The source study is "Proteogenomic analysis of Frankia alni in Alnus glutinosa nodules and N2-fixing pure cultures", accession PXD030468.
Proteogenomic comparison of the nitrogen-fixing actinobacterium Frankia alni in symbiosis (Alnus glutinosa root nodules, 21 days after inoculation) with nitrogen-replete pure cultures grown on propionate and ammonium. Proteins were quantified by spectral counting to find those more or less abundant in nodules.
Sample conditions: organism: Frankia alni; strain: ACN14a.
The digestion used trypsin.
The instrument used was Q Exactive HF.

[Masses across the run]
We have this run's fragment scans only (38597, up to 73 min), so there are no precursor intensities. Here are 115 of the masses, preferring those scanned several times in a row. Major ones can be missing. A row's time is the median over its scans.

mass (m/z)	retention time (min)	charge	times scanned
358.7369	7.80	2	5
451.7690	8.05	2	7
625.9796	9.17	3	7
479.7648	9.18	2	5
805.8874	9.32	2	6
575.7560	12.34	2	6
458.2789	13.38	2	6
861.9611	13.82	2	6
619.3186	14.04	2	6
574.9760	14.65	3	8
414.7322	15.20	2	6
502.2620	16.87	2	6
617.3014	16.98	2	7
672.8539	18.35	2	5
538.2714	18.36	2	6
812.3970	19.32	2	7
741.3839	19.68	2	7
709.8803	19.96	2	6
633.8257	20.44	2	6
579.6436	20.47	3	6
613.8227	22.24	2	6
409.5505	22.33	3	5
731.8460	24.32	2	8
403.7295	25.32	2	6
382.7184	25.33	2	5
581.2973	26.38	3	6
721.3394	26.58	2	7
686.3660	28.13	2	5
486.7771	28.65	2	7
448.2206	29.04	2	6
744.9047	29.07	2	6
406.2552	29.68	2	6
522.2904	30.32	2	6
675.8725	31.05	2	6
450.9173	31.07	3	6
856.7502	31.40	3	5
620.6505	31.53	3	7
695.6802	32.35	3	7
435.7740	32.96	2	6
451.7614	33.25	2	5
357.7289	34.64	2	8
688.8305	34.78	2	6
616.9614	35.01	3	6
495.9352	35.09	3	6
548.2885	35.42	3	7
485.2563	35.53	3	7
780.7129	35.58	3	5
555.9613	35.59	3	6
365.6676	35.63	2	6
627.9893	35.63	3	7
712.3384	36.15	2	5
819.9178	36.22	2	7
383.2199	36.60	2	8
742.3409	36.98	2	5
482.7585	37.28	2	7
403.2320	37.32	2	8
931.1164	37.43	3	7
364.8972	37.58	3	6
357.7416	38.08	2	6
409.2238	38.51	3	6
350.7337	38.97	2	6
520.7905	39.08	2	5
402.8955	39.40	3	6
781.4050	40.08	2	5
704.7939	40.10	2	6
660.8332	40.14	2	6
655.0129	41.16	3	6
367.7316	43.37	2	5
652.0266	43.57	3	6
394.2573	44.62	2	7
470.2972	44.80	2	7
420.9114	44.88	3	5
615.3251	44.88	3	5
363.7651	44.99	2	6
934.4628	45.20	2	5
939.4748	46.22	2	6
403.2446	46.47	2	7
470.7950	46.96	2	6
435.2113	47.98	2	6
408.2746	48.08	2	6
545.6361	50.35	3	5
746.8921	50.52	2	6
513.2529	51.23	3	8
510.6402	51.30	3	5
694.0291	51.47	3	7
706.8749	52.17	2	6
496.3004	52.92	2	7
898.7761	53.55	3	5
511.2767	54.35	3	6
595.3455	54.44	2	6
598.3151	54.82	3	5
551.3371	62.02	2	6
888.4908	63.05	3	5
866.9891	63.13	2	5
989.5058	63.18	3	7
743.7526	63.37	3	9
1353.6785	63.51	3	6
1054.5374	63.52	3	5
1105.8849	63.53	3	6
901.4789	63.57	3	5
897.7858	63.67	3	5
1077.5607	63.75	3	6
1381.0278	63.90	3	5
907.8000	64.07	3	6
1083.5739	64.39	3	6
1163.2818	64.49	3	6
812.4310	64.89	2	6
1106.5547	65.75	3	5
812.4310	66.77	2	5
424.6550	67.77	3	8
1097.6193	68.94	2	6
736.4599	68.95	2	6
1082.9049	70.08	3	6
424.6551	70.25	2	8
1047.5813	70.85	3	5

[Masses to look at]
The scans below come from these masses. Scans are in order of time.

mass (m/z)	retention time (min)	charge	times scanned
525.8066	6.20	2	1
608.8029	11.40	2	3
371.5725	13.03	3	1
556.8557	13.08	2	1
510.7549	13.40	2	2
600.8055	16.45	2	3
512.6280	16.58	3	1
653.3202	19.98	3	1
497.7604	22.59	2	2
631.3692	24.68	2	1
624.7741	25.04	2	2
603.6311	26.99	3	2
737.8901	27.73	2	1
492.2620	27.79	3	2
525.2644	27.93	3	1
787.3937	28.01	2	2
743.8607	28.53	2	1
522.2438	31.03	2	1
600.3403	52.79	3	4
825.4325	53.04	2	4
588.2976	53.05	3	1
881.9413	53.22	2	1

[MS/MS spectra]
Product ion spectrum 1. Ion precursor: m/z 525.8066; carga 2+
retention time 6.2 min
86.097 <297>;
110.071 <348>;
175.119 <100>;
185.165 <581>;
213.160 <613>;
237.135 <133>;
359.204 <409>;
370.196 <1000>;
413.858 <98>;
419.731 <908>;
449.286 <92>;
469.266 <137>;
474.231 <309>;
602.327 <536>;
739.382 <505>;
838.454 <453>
Peak assignments:
86.097 imm L/I
110.071 imm H
175.119 y1+
185.165 a2+
213.160 b2+
237.135 internal VH
359.204 y3+
370.196 y6++
419.731 y7++
449.286 b4+
469.266 y8++
474.231 y4+
602.327 y5+
739.382 y6+
838.454 y7+
Match: IVVHKDSPR
Posterior probability: 0.99
Runners-up: none close

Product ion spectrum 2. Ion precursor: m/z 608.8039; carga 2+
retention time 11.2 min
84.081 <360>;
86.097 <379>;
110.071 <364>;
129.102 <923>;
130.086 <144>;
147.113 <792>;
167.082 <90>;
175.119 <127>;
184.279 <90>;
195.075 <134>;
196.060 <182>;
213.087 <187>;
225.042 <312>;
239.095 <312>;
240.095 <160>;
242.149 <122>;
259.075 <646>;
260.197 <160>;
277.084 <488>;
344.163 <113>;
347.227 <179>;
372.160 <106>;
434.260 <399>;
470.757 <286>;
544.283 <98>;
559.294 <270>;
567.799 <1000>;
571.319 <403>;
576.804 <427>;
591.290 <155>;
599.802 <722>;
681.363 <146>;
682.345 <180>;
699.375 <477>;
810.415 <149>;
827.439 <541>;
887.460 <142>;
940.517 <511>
Peak assignments:
84.081 imm K-NH3
86.097 imm L/I
110.071 imm H
129.102 y1-H2O+
130.086 y1-NH3+
147.113 y1+
213.087 b2-CH4SO+
242.149 internal LQ
259.075 b2-H2O+
260.197 y2+
277.084 b2+
347.227 y3+
372.160 b3-H2O+
434.260 y4+
470.757 y8++
544.283 y9++
571.319 y5+
576.804 precursor-CH4SO++
599.802 precursor-H2O++
681.363 y6-H2O+
682.345 y6-NH3+
699.375 y6+
810.415 y7-NH3+
827.439 y7+
940.517 y8+
Match: EM[Oxidation]LQQHSSLK
Posterior probability: 0.99
Runners-up: none close

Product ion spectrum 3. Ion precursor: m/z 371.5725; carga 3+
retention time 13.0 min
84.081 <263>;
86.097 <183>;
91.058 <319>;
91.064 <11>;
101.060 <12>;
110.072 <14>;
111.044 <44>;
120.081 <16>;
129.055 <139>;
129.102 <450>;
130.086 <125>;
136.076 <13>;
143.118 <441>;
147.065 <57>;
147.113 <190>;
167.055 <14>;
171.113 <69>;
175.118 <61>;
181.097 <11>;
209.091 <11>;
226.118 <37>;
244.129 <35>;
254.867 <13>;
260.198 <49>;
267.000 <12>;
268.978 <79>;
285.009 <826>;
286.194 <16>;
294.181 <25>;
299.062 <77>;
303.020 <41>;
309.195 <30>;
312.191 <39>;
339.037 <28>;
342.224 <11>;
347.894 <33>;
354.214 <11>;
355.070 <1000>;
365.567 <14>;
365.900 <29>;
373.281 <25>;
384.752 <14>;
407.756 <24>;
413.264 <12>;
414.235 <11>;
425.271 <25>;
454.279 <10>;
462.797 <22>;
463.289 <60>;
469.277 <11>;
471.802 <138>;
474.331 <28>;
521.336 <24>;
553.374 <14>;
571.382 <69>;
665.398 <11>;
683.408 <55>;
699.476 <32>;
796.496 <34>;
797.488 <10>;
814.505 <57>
Peak assignments:
84.081 imm K-NH3
86.097 imm L/I
129.102 y1-H2O+
130.086 y1-NH3+
143.118 a2+
147.113 y1+
171.113 b2+
260.198 y2+
286.194 y5++
294.181 internal PTL-H2O
312.191 internal PTL
347.894 y9+++
365.567 precursor-H2O+++
365.900 precursor-NH3+++
373.281 y3+
407.756 y7++
414.235 b4+
462.797 y8-H2O++
463.289 y8-NH3++
469.277 internal KDKP
471.802 y8++
474.331 y4+
521.336 y9++
553.374 y5-H2O+
571.382 y5+
699.476 y6+
796.496 y7-H2O+
814.505 y7+
Match: AVKDKPTLIK
Posterior probability: 0.99
Runners-up: none close

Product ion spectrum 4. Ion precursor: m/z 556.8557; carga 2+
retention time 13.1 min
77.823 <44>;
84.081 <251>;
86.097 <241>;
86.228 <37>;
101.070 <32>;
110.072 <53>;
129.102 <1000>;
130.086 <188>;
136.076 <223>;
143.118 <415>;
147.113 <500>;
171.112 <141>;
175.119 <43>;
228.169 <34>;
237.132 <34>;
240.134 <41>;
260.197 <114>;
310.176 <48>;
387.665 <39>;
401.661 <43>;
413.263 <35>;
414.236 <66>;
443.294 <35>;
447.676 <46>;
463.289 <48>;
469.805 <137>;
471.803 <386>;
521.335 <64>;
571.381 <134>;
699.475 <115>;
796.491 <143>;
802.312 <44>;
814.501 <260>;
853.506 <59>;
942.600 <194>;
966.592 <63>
The same neutral mass as scan 3, at another charge and at about the same time. The peaks in common include scan 3's b4+, y1+, y2+, y5+, y6+, y7+, y8++ and y9++.
Peak assignments:
84.081 imm K-NH3
86.097 imm L/I
129.102 y1-H2O+
130.086 y1-NH3+
143.118 a2+
147.113 y1+
171.112 b2+
228.169 internal VK
260.197 y2+
414.236 b4+
463.289 y8-NH3++
471.803 y8++
521.335 y9++
571.381 y5+
699.475 y6+
796.491 y7-H2O+
814.501 y7+
853.506 b8+
942.600 y8+
966.592 b9+
Match: AVKDKPTLIK
Posterior probability: 0.99
Runners-up: none close

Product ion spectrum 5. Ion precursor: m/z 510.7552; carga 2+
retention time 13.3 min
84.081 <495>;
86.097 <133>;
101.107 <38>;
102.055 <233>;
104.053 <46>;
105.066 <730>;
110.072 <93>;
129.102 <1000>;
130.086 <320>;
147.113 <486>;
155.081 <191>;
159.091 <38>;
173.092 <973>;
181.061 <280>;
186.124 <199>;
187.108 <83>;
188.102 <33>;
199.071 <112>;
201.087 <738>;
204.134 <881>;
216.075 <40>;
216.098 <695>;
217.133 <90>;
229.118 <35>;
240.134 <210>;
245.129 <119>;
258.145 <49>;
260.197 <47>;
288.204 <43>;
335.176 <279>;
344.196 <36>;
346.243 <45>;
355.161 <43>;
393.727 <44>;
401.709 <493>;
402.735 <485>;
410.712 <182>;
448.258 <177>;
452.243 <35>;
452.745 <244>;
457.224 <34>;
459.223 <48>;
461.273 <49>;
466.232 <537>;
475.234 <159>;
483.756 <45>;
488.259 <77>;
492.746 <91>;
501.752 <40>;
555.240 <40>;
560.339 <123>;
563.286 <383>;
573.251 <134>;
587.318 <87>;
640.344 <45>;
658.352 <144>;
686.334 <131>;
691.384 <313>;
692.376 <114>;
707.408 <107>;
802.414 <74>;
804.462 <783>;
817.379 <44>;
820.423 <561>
Peak assignments: no assignments
Match: not identified

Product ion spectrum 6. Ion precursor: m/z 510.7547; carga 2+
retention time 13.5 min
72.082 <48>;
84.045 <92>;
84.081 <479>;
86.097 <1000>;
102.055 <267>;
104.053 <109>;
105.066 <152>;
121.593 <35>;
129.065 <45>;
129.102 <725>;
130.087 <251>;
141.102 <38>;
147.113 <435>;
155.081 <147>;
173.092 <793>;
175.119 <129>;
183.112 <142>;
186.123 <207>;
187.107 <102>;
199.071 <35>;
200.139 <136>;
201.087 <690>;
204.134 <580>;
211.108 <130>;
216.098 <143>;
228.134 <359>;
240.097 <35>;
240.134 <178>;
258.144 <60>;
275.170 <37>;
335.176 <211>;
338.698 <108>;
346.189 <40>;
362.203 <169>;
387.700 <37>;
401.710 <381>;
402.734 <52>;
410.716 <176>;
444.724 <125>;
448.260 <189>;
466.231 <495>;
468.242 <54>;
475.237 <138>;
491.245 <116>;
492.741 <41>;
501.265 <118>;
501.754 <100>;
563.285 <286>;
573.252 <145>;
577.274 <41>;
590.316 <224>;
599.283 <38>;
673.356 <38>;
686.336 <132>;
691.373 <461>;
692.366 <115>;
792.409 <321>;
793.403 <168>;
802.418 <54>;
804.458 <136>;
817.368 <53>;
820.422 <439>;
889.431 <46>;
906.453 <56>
Peak assignments: no assignments
Match: unidentified

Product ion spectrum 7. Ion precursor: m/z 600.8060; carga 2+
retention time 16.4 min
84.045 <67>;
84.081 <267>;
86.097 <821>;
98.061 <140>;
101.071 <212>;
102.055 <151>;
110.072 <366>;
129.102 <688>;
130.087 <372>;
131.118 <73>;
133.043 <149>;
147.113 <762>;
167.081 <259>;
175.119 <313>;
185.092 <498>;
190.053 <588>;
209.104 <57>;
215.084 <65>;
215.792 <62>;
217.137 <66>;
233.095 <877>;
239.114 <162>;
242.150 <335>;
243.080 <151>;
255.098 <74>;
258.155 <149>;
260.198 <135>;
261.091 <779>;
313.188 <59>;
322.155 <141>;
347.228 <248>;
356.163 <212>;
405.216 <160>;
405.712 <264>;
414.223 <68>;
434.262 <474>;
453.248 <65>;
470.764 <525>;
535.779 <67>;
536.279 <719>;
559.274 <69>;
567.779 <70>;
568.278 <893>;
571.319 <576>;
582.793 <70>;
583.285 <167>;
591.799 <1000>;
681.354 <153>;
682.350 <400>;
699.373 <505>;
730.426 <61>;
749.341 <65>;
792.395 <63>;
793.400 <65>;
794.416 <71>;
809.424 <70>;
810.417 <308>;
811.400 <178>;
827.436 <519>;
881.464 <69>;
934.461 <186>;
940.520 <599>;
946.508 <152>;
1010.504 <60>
Against scan 2, the neutral mass is about 16.00 Da lighter. Shared peaks include scan 2's y2+, y3+, y4+, y5+, y6+, y7+, y8+ and y8++. Moved by the same mass, divided by the ion's charge: that scan's b2+ to 261.091, y9++ to 536.279.
Peak assignments:
84.045 imm E-H2O
84.081 imm K-NH3
86.097 imm L/I
101.071 imm Q
102.055 a1+
110.072 imm H
129.102 y1-H2O+
130.087 y1-NH3+
147.113 y1+
233.095 a2+
242.150 internal LQ
243.080 b2-H2O+
260.198 y2+
261.091 b2+
347.228 y3+
356.163 b3-H2O+
405.216 y7-H2O++
405.712 y7-NH3++
414.223 y7++
434.262 y4+
470.764 y8++
536.279 y9++
571.319 y5+
591.799 precursor-H2O++
682.350 y6-NH3+
699.373 y6+
749.341 b6-H2O+
809.424 y7-H2O+
810.417 y7-NH3+
827.436 y7+
940.520 y8+
Match: EMLQQHSSLK
Posterior probability: 0.99
Runners-up: none close

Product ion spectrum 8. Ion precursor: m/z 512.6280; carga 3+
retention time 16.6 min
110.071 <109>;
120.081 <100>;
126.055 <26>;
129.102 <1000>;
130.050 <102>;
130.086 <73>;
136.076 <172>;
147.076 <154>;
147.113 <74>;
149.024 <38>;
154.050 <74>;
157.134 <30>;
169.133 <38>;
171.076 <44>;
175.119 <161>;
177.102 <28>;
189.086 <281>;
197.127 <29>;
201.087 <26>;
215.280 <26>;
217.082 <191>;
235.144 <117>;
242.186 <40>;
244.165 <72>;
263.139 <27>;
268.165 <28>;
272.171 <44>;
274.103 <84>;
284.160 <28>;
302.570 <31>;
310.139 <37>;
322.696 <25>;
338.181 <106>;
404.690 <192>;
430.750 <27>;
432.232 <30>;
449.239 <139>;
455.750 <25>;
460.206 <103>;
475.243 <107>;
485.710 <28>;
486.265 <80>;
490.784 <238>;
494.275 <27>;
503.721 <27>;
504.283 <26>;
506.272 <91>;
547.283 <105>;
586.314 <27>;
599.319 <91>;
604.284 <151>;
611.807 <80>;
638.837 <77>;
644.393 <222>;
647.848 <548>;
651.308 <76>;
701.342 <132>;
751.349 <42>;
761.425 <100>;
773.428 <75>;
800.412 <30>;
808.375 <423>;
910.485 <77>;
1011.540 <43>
Peak assignments:
110.071 imm H
120.081 imm F
175.119 y1+
242.186 b2+
272.171 y2+
284.160 internal PSV
322.696 y5++
338.181 internal VTH
432.232 y11+++
455.750 y7++
486.265 b9-H2O++
506.272 y8++
547.283 y9-NH3++
599.319 y10++
638.837 y11-H2O++
644.393 y5+
647.848 y11++
651.308 internal PSVTHE
773.428 y6+
910.485 y7+
1011.540 y8+
Match: IKPSVTHEPFKPR
Posterior probability: 0.99
Runners-up: none close

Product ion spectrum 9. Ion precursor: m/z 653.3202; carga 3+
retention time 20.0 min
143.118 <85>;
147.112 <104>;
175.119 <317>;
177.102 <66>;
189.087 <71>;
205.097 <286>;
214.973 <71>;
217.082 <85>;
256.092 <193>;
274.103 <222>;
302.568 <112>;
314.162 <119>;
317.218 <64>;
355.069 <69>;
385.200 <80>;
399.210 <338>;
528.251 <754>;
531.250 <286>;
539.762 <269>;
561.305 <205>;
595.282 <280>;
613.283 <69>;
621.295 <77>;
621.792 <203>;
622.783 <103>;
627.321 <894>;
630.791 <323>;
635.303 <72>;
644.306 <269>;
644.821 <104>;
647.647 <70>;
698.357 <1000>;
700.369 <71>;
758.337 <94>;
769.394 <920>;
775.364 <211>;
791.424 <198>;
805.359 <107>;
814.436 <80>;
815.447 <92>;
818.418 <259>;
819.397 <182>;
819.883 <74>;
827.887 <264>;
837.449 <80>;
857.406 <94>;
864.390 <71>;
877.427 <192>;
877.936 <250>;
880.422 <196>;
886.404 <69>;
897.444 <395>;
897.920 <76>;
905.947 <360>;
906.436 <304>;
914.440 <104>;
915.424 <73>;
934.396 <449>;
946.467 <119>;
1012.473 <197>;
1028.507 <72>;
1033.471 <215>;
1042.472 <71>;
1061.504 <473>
Peak assignments: no assignments
Match: none found

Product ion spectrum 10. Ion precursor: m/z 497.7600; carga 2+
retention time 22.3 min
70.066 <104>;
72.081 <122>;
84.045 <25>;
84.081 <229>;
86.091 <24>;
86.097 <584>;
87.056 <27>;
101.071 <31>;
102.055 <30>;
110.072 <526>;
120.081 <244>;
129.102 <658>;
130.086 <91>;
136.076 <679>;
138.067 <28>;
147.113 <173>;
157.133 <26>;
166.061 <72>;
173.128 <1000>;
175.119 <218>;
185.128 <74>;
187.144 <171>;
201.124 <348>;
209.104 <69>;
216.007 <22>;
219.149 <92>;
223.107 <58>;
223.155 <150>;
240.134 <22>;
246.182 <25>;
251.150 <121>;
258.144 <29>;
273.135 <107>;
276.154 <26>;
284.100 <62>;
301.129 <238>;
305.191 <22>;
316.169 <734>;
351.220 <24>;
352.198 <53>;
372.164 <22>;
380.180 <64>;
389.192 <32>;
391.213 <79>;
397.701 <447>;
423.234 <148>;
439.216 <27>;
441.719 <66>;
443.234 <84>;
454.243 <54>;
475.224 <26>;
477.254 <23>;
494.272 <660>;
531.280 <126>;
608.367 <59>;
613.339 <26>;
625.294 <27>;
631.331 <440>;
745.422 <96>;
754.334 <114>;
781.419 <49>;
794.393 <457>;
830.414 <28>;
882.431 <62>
Peak assignments:
86.097 imm L/I
110.072 imm H
120.081 imm F
136.076 imm Y
173.128 a2+
175.119 y1+
201.124 b2+
209.104 internal HA
273.135 internal YH-CO
301.129 internal YH
316.169 y5++
372.164 internal YHA
397.701 y6++
423.234 y3+
454.243 y7++
494.272 y4+
631.331 y5+
794.393 y6+
Match: SIYHATFR
Posterior probability: 0.98
Runners-up: none close

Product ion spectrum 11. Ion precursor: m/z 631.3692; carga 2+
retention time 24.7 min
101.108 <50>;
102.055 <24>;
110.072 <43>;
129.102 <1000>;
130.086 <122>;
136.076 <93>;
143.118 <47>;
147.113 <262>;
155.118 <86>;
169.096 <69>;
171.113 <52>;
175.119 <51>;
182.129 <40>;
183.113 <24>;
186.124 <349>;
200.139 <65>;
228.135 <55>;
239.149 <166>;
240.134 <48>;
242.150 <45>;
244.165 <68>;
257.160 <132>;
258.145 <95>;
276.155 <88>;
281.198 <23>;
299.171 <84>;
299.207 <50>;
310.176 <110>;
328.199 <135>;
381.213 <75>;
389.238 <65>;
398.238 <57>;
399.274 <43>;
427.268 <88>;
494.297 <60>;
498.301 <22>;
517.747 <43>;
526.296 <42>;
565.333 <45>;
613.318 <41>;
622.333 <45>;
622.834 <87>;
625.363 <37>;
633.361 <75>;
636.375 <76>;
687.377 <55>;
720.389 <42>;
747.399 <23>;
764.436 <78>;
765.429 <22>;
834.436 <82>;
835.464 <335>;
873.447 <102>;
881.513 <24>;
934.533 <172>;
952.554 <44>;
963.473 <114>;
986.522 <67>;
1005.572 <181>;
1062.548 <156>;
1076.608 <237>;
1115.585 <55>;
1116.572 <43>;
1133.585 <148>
Peak assignments:
101.108 imm K
129.102 y1-H2O+
130.086 y1-NH3+
136.076 imm Y
143.118 internal AV-CO
147.113 y1+
169.096 b2-NH3+
171.113 internal AV
186.124 b2+
239.149 b3-H2O+
240.134 b3-NH3+
242.150 internal AAV
257.160 b3+
299.171 internal VAQ
310.176 y2+
328.199 b4+
381.213 y3+
399.274 a5+
427.268 b5+
494.297 y4+
498.301 b6+
565.333 y5+
636.375 y6+
747.399 y7-NH3+
764.436 y7+
835.464 y8+
881.513 b10+
934.533 y9+
952.554 b11+
1005.572 y10+
1076.608 y11+
Match: GKAAVAQAALAYK
Posterior probability: 0.99
Runners-up: none close
Looks chimeric with: KAVENSPFLEK/2 at m/z 631.34, with b2+ 200.139, y2+ 276.155, b3+ 299.207, y3+ 389.238, y5+ 633.361, y6+ 720.389, y7+ 834.436, b8+ 873.447, y8+ 963.473, y9+ 1062.548, y10+ 1133.585

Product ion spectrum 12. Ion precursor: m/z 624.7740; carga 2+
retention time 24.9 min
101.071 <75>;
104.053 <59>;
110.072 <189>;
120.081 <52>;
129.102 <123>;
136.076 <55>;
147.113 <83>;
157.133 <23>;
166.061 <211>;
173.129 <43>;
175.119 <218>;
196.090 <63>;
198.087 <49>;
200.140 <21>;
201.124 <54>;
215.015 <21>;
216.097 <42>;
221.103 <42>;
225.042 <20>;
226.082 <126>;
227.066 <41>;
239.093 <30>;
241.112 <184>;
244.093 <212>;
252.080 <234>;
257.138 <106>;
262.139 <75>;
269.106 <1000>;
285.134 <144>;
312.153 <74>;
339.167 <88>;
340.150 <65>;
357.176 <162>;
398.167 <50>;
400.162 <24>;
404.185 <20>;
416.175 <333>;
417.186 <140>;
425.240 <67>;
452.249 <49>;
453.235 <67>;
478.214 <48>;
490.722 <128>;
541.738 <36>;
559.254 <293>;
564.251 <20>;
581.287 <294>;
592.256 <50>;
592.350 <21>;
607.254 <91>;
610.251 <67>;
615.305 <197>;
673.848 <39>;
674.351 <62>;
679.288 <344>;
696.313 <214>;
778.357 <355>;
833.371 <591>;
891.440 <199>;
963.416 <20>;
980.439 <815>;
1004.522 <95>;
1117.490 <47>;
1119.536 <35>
Peak assignments:
104.053 imm M
110.072 imm H
120.081 imm F
175.119 y1+
241.112 a2+
257.138 internal HF-CO
269.106 b2+
285.134 internal HF
340.150 y5-NH3++
398.167 b3-H2O+
400.162 internal FHD
416.175 b3+
417.186 y6++
490.722 y7++
559.254 y8++
581.287 y4+
679.288 y5-NH3+
696.313 y5+
833.371 y6+
963.416 y7-NH3+
980.439 y7+
1117.490 y8+
Match: MHFHDC[Carbamidomethyl]FVR
Posterior probability: 0.99
Runners-up: none close

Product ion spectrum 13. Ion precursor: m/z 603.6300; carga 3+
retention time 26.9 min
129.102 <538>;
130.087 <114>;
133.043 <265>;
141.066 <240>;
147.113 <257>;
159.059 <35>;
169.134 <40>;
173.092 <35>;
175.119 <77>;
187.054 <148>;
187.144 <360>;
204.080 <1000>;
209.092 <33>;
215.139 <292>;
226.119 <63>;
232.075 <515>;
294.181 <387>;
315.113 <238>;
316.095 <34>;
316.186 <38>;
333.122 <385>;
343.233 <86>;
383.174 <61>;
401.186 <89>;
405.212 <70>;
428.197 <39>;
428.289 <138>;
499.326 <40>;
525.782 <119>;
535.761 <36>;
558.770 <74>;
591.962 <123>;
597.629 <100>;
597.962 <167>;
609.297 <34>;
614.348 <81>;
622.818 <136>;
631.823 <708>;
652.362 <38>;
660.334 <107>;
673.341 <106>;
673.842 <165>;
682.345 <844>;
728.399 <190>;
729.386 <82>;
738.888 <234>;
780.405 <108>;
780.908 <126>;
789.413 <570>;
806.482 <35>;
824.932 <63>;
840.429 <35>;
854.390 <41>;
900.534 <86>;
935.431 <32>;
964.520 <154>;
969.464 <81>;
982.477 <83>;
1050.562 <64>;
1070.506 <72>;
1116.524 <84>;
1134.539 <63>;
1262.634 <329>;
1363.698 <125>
Peak assignments: no assignments
Match: no confident match

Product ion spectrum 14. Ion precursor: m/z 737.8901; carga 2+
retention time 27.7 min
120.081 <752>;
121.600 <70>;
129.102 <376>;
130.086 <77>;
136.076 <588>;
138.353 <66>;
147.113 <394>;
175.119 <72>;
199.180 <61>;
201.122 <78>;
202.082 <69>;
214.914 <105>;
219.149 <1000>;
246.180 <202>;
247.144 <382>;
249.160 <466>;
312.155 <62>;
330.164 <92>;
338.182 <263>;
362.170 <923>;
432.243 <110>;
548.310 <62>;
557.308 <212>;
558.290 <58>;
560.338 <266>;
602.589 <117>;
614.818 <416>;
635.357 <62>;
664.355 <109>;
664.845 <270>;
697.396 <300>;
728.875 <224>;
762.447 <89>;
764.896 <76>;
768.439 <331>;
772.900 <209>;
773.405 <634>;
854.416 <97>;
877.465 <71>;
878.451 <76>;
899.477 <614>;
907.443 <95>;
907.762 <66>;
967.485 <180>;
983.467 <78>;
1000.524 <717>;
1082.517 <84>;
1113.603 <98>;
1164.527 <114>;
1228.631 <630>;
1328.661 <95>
Peak assignments:
120.081 imm F
129.102 y1-H2O+
130.086 y1-NH3+
147.113 y1+
219.149 a2+
246.180 y2+
247.144 b2+
312.155 internal DLT-H2O
330.164 internal DLT
362.170 b3+
432.243 y4+
557.308 y10++
558.290 b5-H2O+
560.338 y5+
614.818 y11++
664.355 y12++
664.845 b12++
697.396 y6+
728.875 precursor-H2O++
768.439 y7+
899.477 y8+
1000.524 y9+
1113.603 y10+
1228.631 y11+
1328.661 b12+
Match: FVDLTMAHKGEVK
Posterior probability: 0.99
Runners-up: none close

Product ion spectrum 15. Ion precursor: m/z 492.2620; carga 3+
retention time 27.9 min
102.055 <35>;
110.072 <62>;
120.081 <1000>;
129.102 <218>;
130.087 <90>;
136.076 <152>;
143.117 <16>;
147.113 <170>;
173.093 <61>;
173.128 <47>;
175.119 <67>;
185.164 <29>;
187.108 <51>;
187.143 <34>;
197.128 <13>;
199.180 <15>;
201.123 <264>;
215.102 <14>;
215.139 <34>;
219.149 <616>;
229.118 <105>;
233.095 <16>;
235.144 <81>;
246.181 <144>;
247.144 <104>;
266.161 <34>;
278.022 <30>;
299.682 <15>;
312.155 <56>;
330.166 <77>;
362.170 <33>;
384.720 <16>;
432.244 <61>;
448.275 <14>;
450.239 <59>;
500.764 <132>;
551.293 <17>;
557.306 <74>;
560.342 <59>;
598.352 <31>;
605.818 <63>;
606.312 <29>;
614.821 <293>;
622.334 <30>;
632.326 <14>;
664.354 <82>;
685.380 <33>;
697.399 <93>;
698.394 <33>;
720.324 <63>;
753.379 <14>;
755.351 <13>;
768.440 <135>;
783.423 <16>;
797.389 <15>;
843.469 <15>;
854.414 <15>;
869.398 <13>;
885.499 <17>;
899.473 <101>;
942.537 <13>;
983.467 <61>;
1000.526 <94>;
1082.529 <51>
The same neutral mass as scan 14, in a different charge state and at about the same time. Recurring here: scan 14's y5+, y6+, y7+, y8+, y9+, y10++, y11++ and y12++.
Peak assignments:
102.055 imm E
110.072 imm H
120.081 imm F
129.102 y1-H2O+
130.087 y1-NH3+
147.113 y1+
187.108 internal VD-CO
187.143 internal LT-CO
197.128 internal LT-H2O
201.123 internal DL-CO
215.102 internal VD
215.139 internal LT
219.149 a2+
229.118 internal DL
233.095 internal TM
246.181 y2+
247.144 b2+
266.161 internal HK
312.155 internal DLT-H2O
330.166 internal DLT
362.170 b3+
384.720 y7++
432.244 y4+
450.239 y8++
500.764 y9++
557.306 y10++
560.342 y5+
605.818 y11-H2O++
606.312 y11-NH3++
614.821 y11++
664.354 y12++
697.399 y6+
768.440 y7+
899.473 y8+
1000.526 y9+
1082.529 b10-H2O+
Match: FVDLTMAHKGEVK
Posterior probability: 0.99
Runners-up: none close

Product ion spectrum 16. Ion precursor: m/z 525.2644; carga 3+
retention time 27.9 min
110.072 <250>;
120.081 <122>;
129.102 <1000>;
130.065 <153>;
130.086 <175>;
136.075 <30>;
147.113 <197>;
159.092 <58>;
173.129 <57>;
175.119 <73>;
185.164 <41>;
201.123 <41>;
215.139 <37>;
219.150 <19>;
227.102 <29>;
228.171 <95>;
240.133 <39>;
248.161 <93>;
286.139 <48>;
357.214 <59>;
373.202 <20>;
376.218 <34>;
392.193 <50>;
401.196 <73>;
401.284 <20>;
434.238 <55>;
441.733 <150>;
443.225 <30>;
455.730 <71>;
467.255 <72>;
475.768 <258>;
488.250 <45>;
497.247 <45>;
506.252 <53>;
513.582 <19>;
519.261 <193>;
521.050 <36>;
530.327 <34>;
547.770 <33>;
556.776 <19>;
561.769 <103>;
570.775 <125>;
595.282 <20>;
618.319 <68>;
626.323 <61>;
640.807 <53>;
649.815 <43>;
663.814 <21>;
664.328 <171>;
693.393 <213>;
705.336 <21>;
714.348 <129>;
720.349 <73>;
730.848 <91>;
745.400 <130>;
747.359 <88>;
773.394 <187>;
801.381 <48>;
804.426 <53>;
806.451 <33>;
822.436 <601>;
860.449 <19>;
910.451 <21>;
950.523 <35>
Peak assignments:
110.072 imm H
120.081 imm F
129.102 y1-H2O+
130.086 y1-NH3+
147.113 y1+
159.092 imm W
201.123 a2+
248.161 y2+
392.193 y6-H2O++
401.196 y6++
434.238 y3+
455.730 b8++
497.247 b9-H2O++
506.252 b9++
519.261 precursor-H2O+++
561.769 b10-H2O++
570.775 b10++
595.282 y10++
626.323 b6+
663.814 b11++
664.328 y5+
705.336 b12-H2O++
730.848 y12++
745.400 a7+
773.394 b7+
801.381 y6+
910.451 b8+
Match: IDRPGSFHTEWTK
Posterior probability: 0.99
Runners-up: none close

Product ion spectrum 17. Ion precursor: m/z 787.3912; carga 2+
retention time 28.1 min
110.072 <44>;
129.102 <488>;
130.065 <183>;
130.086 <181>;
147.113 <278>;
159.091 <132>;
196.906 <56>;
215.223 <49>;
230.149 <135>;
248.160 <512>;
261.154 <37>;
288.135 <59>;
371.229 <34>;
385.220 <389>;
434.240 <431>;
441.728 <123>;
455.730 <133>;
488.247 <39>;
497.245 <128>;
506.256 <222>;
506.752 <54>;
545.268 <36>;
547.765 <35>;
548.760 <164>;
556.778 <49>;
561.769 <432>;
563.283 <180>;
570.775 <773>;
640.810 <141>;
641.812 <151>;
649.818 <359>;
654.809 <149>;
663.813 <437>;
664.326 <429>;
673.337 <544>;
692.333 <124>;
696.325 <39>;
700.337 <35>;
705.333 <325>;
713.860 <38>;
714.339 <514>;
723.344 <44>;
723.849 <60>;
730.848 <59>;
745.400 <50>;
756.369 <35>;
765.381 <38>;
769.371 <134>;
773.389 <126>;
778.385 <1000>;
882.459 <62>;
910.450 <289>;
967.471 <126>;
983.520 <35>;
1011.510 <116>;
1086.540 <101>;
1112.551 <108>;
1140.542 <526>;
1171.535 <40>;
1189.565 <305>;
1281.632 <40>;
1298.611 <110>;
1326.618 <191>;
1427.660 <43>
Same neutral mass as scan 16, in a different charge state and at about the same time. Recurring here: that scan's b9++, b10++, b11++, y1+, y2+, y3+, y5+ and y12++.
Peak assignments:
110.072 imm H
129.102 y1-H2O+
130.086 y1-NH3+
147.113 y1+
159.091 imm W
230.149 y2-H2O+
248.160 y2+
288.135 internal WT
385.220 b3+
434.240 y3+
455.730 b8++
497.245 b9-H2O++
506.256 b9++
545.268 y4-H2O+
561.769 b10-H2O++
563.283 y4+
570.775 b10++
654.809 b11-H2O++
663.813 b11++
664.326 y5+
673.337 y11++
705.333 b12-H2O++
714.339 b12++
730.848 y12++
745.400 a7+
756.369 b7-NH3+
773.389 b7+
778.385 precursor-H2O++
882.459 a8+
910.450 b8+
1011.510 b9+
1112.551 a10+
1140.542 b10+
1189.565 y10+
1326.618 b11+
1427.660 b12+
Match: IDRPGSFHTEWTK
Posterior probability: 0.99
Runners-up: none close

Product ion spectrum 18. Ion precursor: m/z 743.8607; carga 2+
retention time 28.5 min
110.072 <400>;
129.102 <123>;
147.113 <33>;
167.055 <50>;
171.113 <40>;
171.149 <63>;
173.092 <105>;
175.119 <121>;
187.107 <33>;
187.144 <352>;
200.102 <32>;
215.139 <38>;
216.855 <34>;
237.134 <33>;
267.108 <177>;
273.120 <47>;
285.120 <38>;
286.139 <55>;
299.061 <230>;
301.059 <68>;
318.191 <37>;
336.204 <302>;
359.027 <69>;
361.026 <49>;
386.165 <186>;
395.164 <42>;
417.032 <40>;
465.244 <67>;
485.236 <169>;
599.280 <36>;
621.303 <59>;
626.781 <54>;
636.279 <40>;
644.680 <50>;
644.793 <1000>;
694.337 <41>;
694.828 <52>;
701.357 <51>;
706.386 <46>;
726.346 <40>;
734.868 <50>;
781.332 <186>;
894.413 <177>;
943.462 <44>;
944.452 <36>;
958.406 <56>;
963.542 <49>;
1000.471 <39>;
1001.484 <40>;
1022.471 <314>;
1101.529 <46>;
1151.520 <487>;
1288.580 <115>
Peak assignments: no assignments
Match: none found

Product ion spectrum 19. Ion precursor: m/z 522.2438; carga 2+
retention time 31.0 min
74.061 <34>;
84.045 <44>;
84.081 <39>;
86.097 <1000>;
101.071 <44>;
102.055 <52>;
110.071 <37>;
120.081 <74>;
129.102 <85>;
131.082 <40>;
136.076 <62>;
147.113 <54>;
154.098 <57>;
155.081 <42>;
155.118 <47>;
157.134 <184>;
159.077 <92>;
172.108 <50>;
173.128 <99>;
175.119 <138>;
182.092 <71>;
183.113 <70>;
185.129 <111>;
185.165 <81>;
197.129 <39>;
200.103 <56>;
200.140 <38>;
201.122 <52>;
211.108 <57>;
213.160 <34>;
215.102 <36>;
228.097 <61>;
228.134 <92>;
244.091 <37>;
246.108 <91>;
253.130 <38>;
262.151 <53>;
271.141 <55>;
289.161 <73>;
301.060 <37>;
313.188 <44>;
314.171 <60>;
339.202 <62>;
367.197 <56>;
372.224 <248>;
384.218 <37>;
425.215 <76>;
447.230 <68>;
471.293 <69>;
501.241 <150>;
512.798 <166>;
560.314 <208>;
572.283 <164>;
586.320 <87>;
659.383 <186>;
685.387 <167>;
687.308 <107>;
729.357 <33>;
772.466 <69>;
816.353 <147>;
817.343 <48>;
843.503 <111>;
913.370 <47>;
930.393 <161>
Peak assignments:
84.045 imm E-H2O
86.097 imm L/I
102.055 imm E
120.081 imm F
136.076 imm Y
175.119 y1+
200.140 a2+
211.108 b2-NH3+
228.134 b2+
262.151 y2+
425.215 y3+
572.283 y4+
687.308 y5+
816.353 y6+
913.370 y7-NH3+
930.393 y7+
Match: INEDFYSR
Posterior probability: 0.99
Runners-up: none close
Looks chimeric with: QAALVLNASR/2 at m/z 521.80, with b2+ 200.103, b3+ 271.141, y4+ 447.230, y5+ 560.314, y6+ 659.383, y7+ 772.466, y8+ 843.503

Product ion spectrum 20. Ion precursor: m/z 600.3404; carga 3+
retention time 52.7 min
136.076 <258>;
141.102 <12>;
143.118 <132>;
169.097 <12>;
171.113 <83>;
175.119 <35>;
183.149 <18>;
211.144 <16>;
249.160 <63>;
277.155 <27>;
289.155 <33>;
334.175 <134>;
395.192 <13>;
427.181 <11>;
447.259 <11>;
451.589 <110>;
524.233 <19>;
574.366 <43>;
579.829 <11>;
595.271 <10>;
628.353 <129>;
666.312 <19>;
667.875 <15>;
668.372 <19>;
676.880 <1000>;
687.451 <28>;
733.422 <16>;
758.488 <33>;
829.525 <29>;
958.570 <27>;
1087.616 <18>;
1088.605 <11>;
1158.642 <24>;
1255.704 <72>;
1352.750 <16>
Peak assignments: no assignments
Match: none found

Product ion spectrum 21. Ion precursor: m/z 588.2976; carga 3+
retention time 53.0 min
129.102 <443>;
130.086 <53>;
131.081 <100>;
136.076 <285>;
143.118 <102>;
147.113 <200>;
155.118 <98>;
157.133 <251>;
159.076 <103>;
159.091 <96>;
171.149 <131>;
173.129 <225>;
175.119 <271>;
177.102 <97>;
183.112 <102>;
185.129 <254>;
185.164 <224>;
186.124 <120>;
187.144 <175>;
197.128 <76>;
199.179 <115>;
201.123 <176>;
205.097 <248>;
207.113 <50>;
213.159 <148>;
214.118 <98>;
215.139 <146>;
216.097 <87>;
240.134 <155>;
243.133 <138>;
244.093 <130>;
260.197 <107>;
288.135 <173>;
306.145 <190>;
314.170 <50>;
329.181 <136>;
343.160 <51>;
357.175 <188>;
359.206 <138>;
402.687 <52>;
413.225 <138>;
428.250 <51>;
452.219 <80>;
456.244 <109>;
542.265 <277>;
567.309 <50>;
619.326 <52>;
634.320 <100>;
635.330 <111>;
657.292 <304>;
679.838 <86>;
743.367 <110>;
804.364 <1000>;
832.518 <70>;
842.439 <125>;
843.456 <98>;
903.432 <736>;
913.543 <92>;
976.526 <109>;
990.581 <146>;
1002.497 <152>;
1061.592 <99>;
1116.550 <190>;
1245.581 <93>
Peak assignments:
131.081 internal GT-CO
159.076 internal GT
173.129 internal TV-CO
175.119 y1+
177.102 a2+
183.112 internal TV-H2O
185.164 internal VL-CO
186.124 internal NV-CO
201.123 internal TV
205.097 b2+
207.113 y3++
213.159 internal VL
214.118 internal NV
215.139 internal LE-CO
216.097 internal EN-CO
243.133 internal LE
244.093 internal EN
288.135 b3-H2O+
306.145 b3+
343.160 internal ENV
357.175 internal LEN
402.687 y6++
413.225 y3+
452.219 y7++
456.244 internal VLEN
542.265 y4+
657.292 y5+
679.838 y11++
743.367 b7-H2O+
804.364 y6+
842.439 b8-H2O+
903.432 y7+
1002.497 y8+
1116.550 y9+
1245.581 y10+
Match: FGTVLENVVFDEHTR
Posterior probability: 0.99
Runners-up: none close

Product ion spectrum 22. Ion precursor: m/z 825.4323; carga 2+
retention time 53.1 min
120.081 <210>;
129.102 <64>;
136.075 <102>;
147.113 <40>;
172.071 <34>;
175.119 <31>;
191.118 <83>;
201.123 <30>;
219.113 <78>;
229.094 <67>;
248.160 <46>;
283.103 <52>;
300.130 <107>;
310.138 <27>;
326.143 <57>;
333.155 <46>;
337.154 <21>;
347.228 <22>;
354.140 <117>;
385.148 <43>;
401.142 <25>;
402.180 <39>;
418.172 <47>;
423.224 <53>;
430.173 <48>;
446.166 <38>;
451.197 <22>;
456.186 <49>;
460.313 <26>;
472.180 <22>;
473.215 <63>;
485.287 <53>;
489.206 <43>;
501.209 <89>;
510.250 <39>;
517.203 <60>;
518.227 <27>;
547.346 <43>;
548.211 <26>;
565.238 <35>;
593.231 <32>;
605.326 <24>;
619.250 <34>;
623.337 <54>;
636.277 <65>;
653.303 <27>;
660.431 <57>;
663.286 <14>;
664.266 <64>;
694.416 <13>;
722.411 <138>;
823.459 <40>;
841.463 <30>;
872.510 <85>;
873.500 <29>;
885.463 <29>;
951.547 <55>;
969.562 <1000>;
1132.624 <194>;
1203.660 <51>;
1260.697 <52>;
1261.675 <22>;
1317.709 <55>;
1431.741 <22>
Peak assignments:
120.081 imm F
129.102 y1-H2O+
136.075 imm Y
147.113 y1+
172.071 internal NG
191.118 a2+
201.123 internal LS
219.113 b2+
229.094 internal NGG
248.160 y2+
300.130 internal ANGG
310.138 internal PPD
333.155 b3+
347.228 y3+
423.224 internal PPDL
430.173 b5-NH3+
460.313 y4+
485.287 y9++
501.209 b6-NH3+
547.346 y5+
623.337 internal PPDLSL
660.431 y6+
663.286 b7-H2O+
664.266 b7-NH3+
872.510 y8+
951.547 y9-H2O+
969.562 y9+
1132.624 y10+
1203.660 y11+
1260.697 y12+
1317.709 y13+
1431.741 y14+
Match: FANGGAYPPDLSLVTK
Posterior probability: 0.99
Runners-up: none close

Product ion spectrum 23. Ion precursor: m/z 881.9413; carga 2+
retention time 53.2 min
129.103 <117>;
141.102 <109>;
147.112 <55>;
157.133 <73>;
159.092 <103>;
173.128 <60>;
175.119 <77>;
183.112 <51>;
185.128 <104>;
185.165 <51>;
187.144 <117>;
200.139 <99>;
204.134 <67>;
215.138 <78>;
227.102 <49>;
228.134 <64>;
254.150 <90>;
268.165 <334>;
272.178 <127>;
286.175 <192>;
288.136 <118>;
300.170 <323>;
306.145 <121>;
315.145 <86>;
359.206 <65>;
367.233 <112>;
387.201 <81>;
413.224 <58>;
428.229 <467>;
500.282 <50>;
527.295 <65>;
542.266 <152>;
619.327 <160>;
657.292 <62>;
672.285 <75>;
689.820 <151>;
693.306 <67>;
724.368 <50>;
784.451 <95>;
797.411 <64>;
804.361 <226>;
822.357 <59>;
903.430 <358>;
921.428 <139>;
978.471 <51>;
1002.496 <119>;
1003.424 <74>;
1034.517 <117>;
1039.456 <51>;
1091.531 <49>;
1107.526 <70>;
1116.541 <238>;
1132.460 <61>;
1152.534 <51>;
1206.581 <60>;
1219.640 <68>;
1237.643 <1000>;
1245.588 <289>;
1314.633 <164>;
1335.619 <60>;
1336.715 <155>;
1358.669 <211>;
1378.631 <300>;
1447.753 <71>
Same neutral mass as scan 21, at another charge and at about the same time. Recurring here: scan 21's y3+, y4+, y5+, y6+, y7+, y8+, y9+ and y10+.
Peak assignments:
175.119 y1+
288.136 b3-H2O+
306.145 b3+
387.201 b4-H2O+
413.224 y3+
500.282 b5-H2O+
542.266 y4+
657.292 y5+
804.361 y6+
903.430 y7+
1002.496 y8+
1116.541 y9+
1245.588 y10+
1358.669 y11+
Match: FGTVLENVVFDEHTR
Posterior probability: 0.99
Runners-up: none close

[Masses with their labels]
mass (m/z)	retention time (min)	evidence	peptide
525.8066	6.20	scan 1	IVVHKDSPR
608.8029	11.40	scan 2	EM[Oxidation]LQQHSSLK
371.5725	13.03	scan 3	AVKDKPTLIK
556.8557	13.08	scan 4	AVKDKPTLIK
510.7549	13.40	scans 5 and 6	unknown
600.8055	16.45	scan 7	EMLQQHSSLK
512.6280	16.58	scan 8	IKPSVTHEPFKPR
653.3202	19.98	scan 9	unknown
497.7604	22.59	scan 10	SIYHATFR
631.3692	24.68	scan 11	GKAAVAQAALAYK
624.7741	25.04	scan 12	MHFHDC[Carbamidomethyl]FVR
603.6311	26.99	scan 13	unknown
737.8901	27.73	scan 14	FVDLTMAHKGEVK
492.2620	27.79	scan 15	FVDLTMAHKGEVK
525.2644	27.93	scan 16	IDRPGSFHTEWTK
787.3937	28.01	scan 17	IDRPGSFHTEWTK
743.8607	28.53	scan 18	unknown
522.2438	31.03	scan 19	INEDFYSR
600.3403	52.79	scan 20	unknown
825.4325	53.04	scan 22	FANGGAYPPDLSLVTK
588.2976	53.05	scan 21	FGTVLENVVFDEHTR
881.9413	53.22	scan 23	FGTVLENVVFDEHTR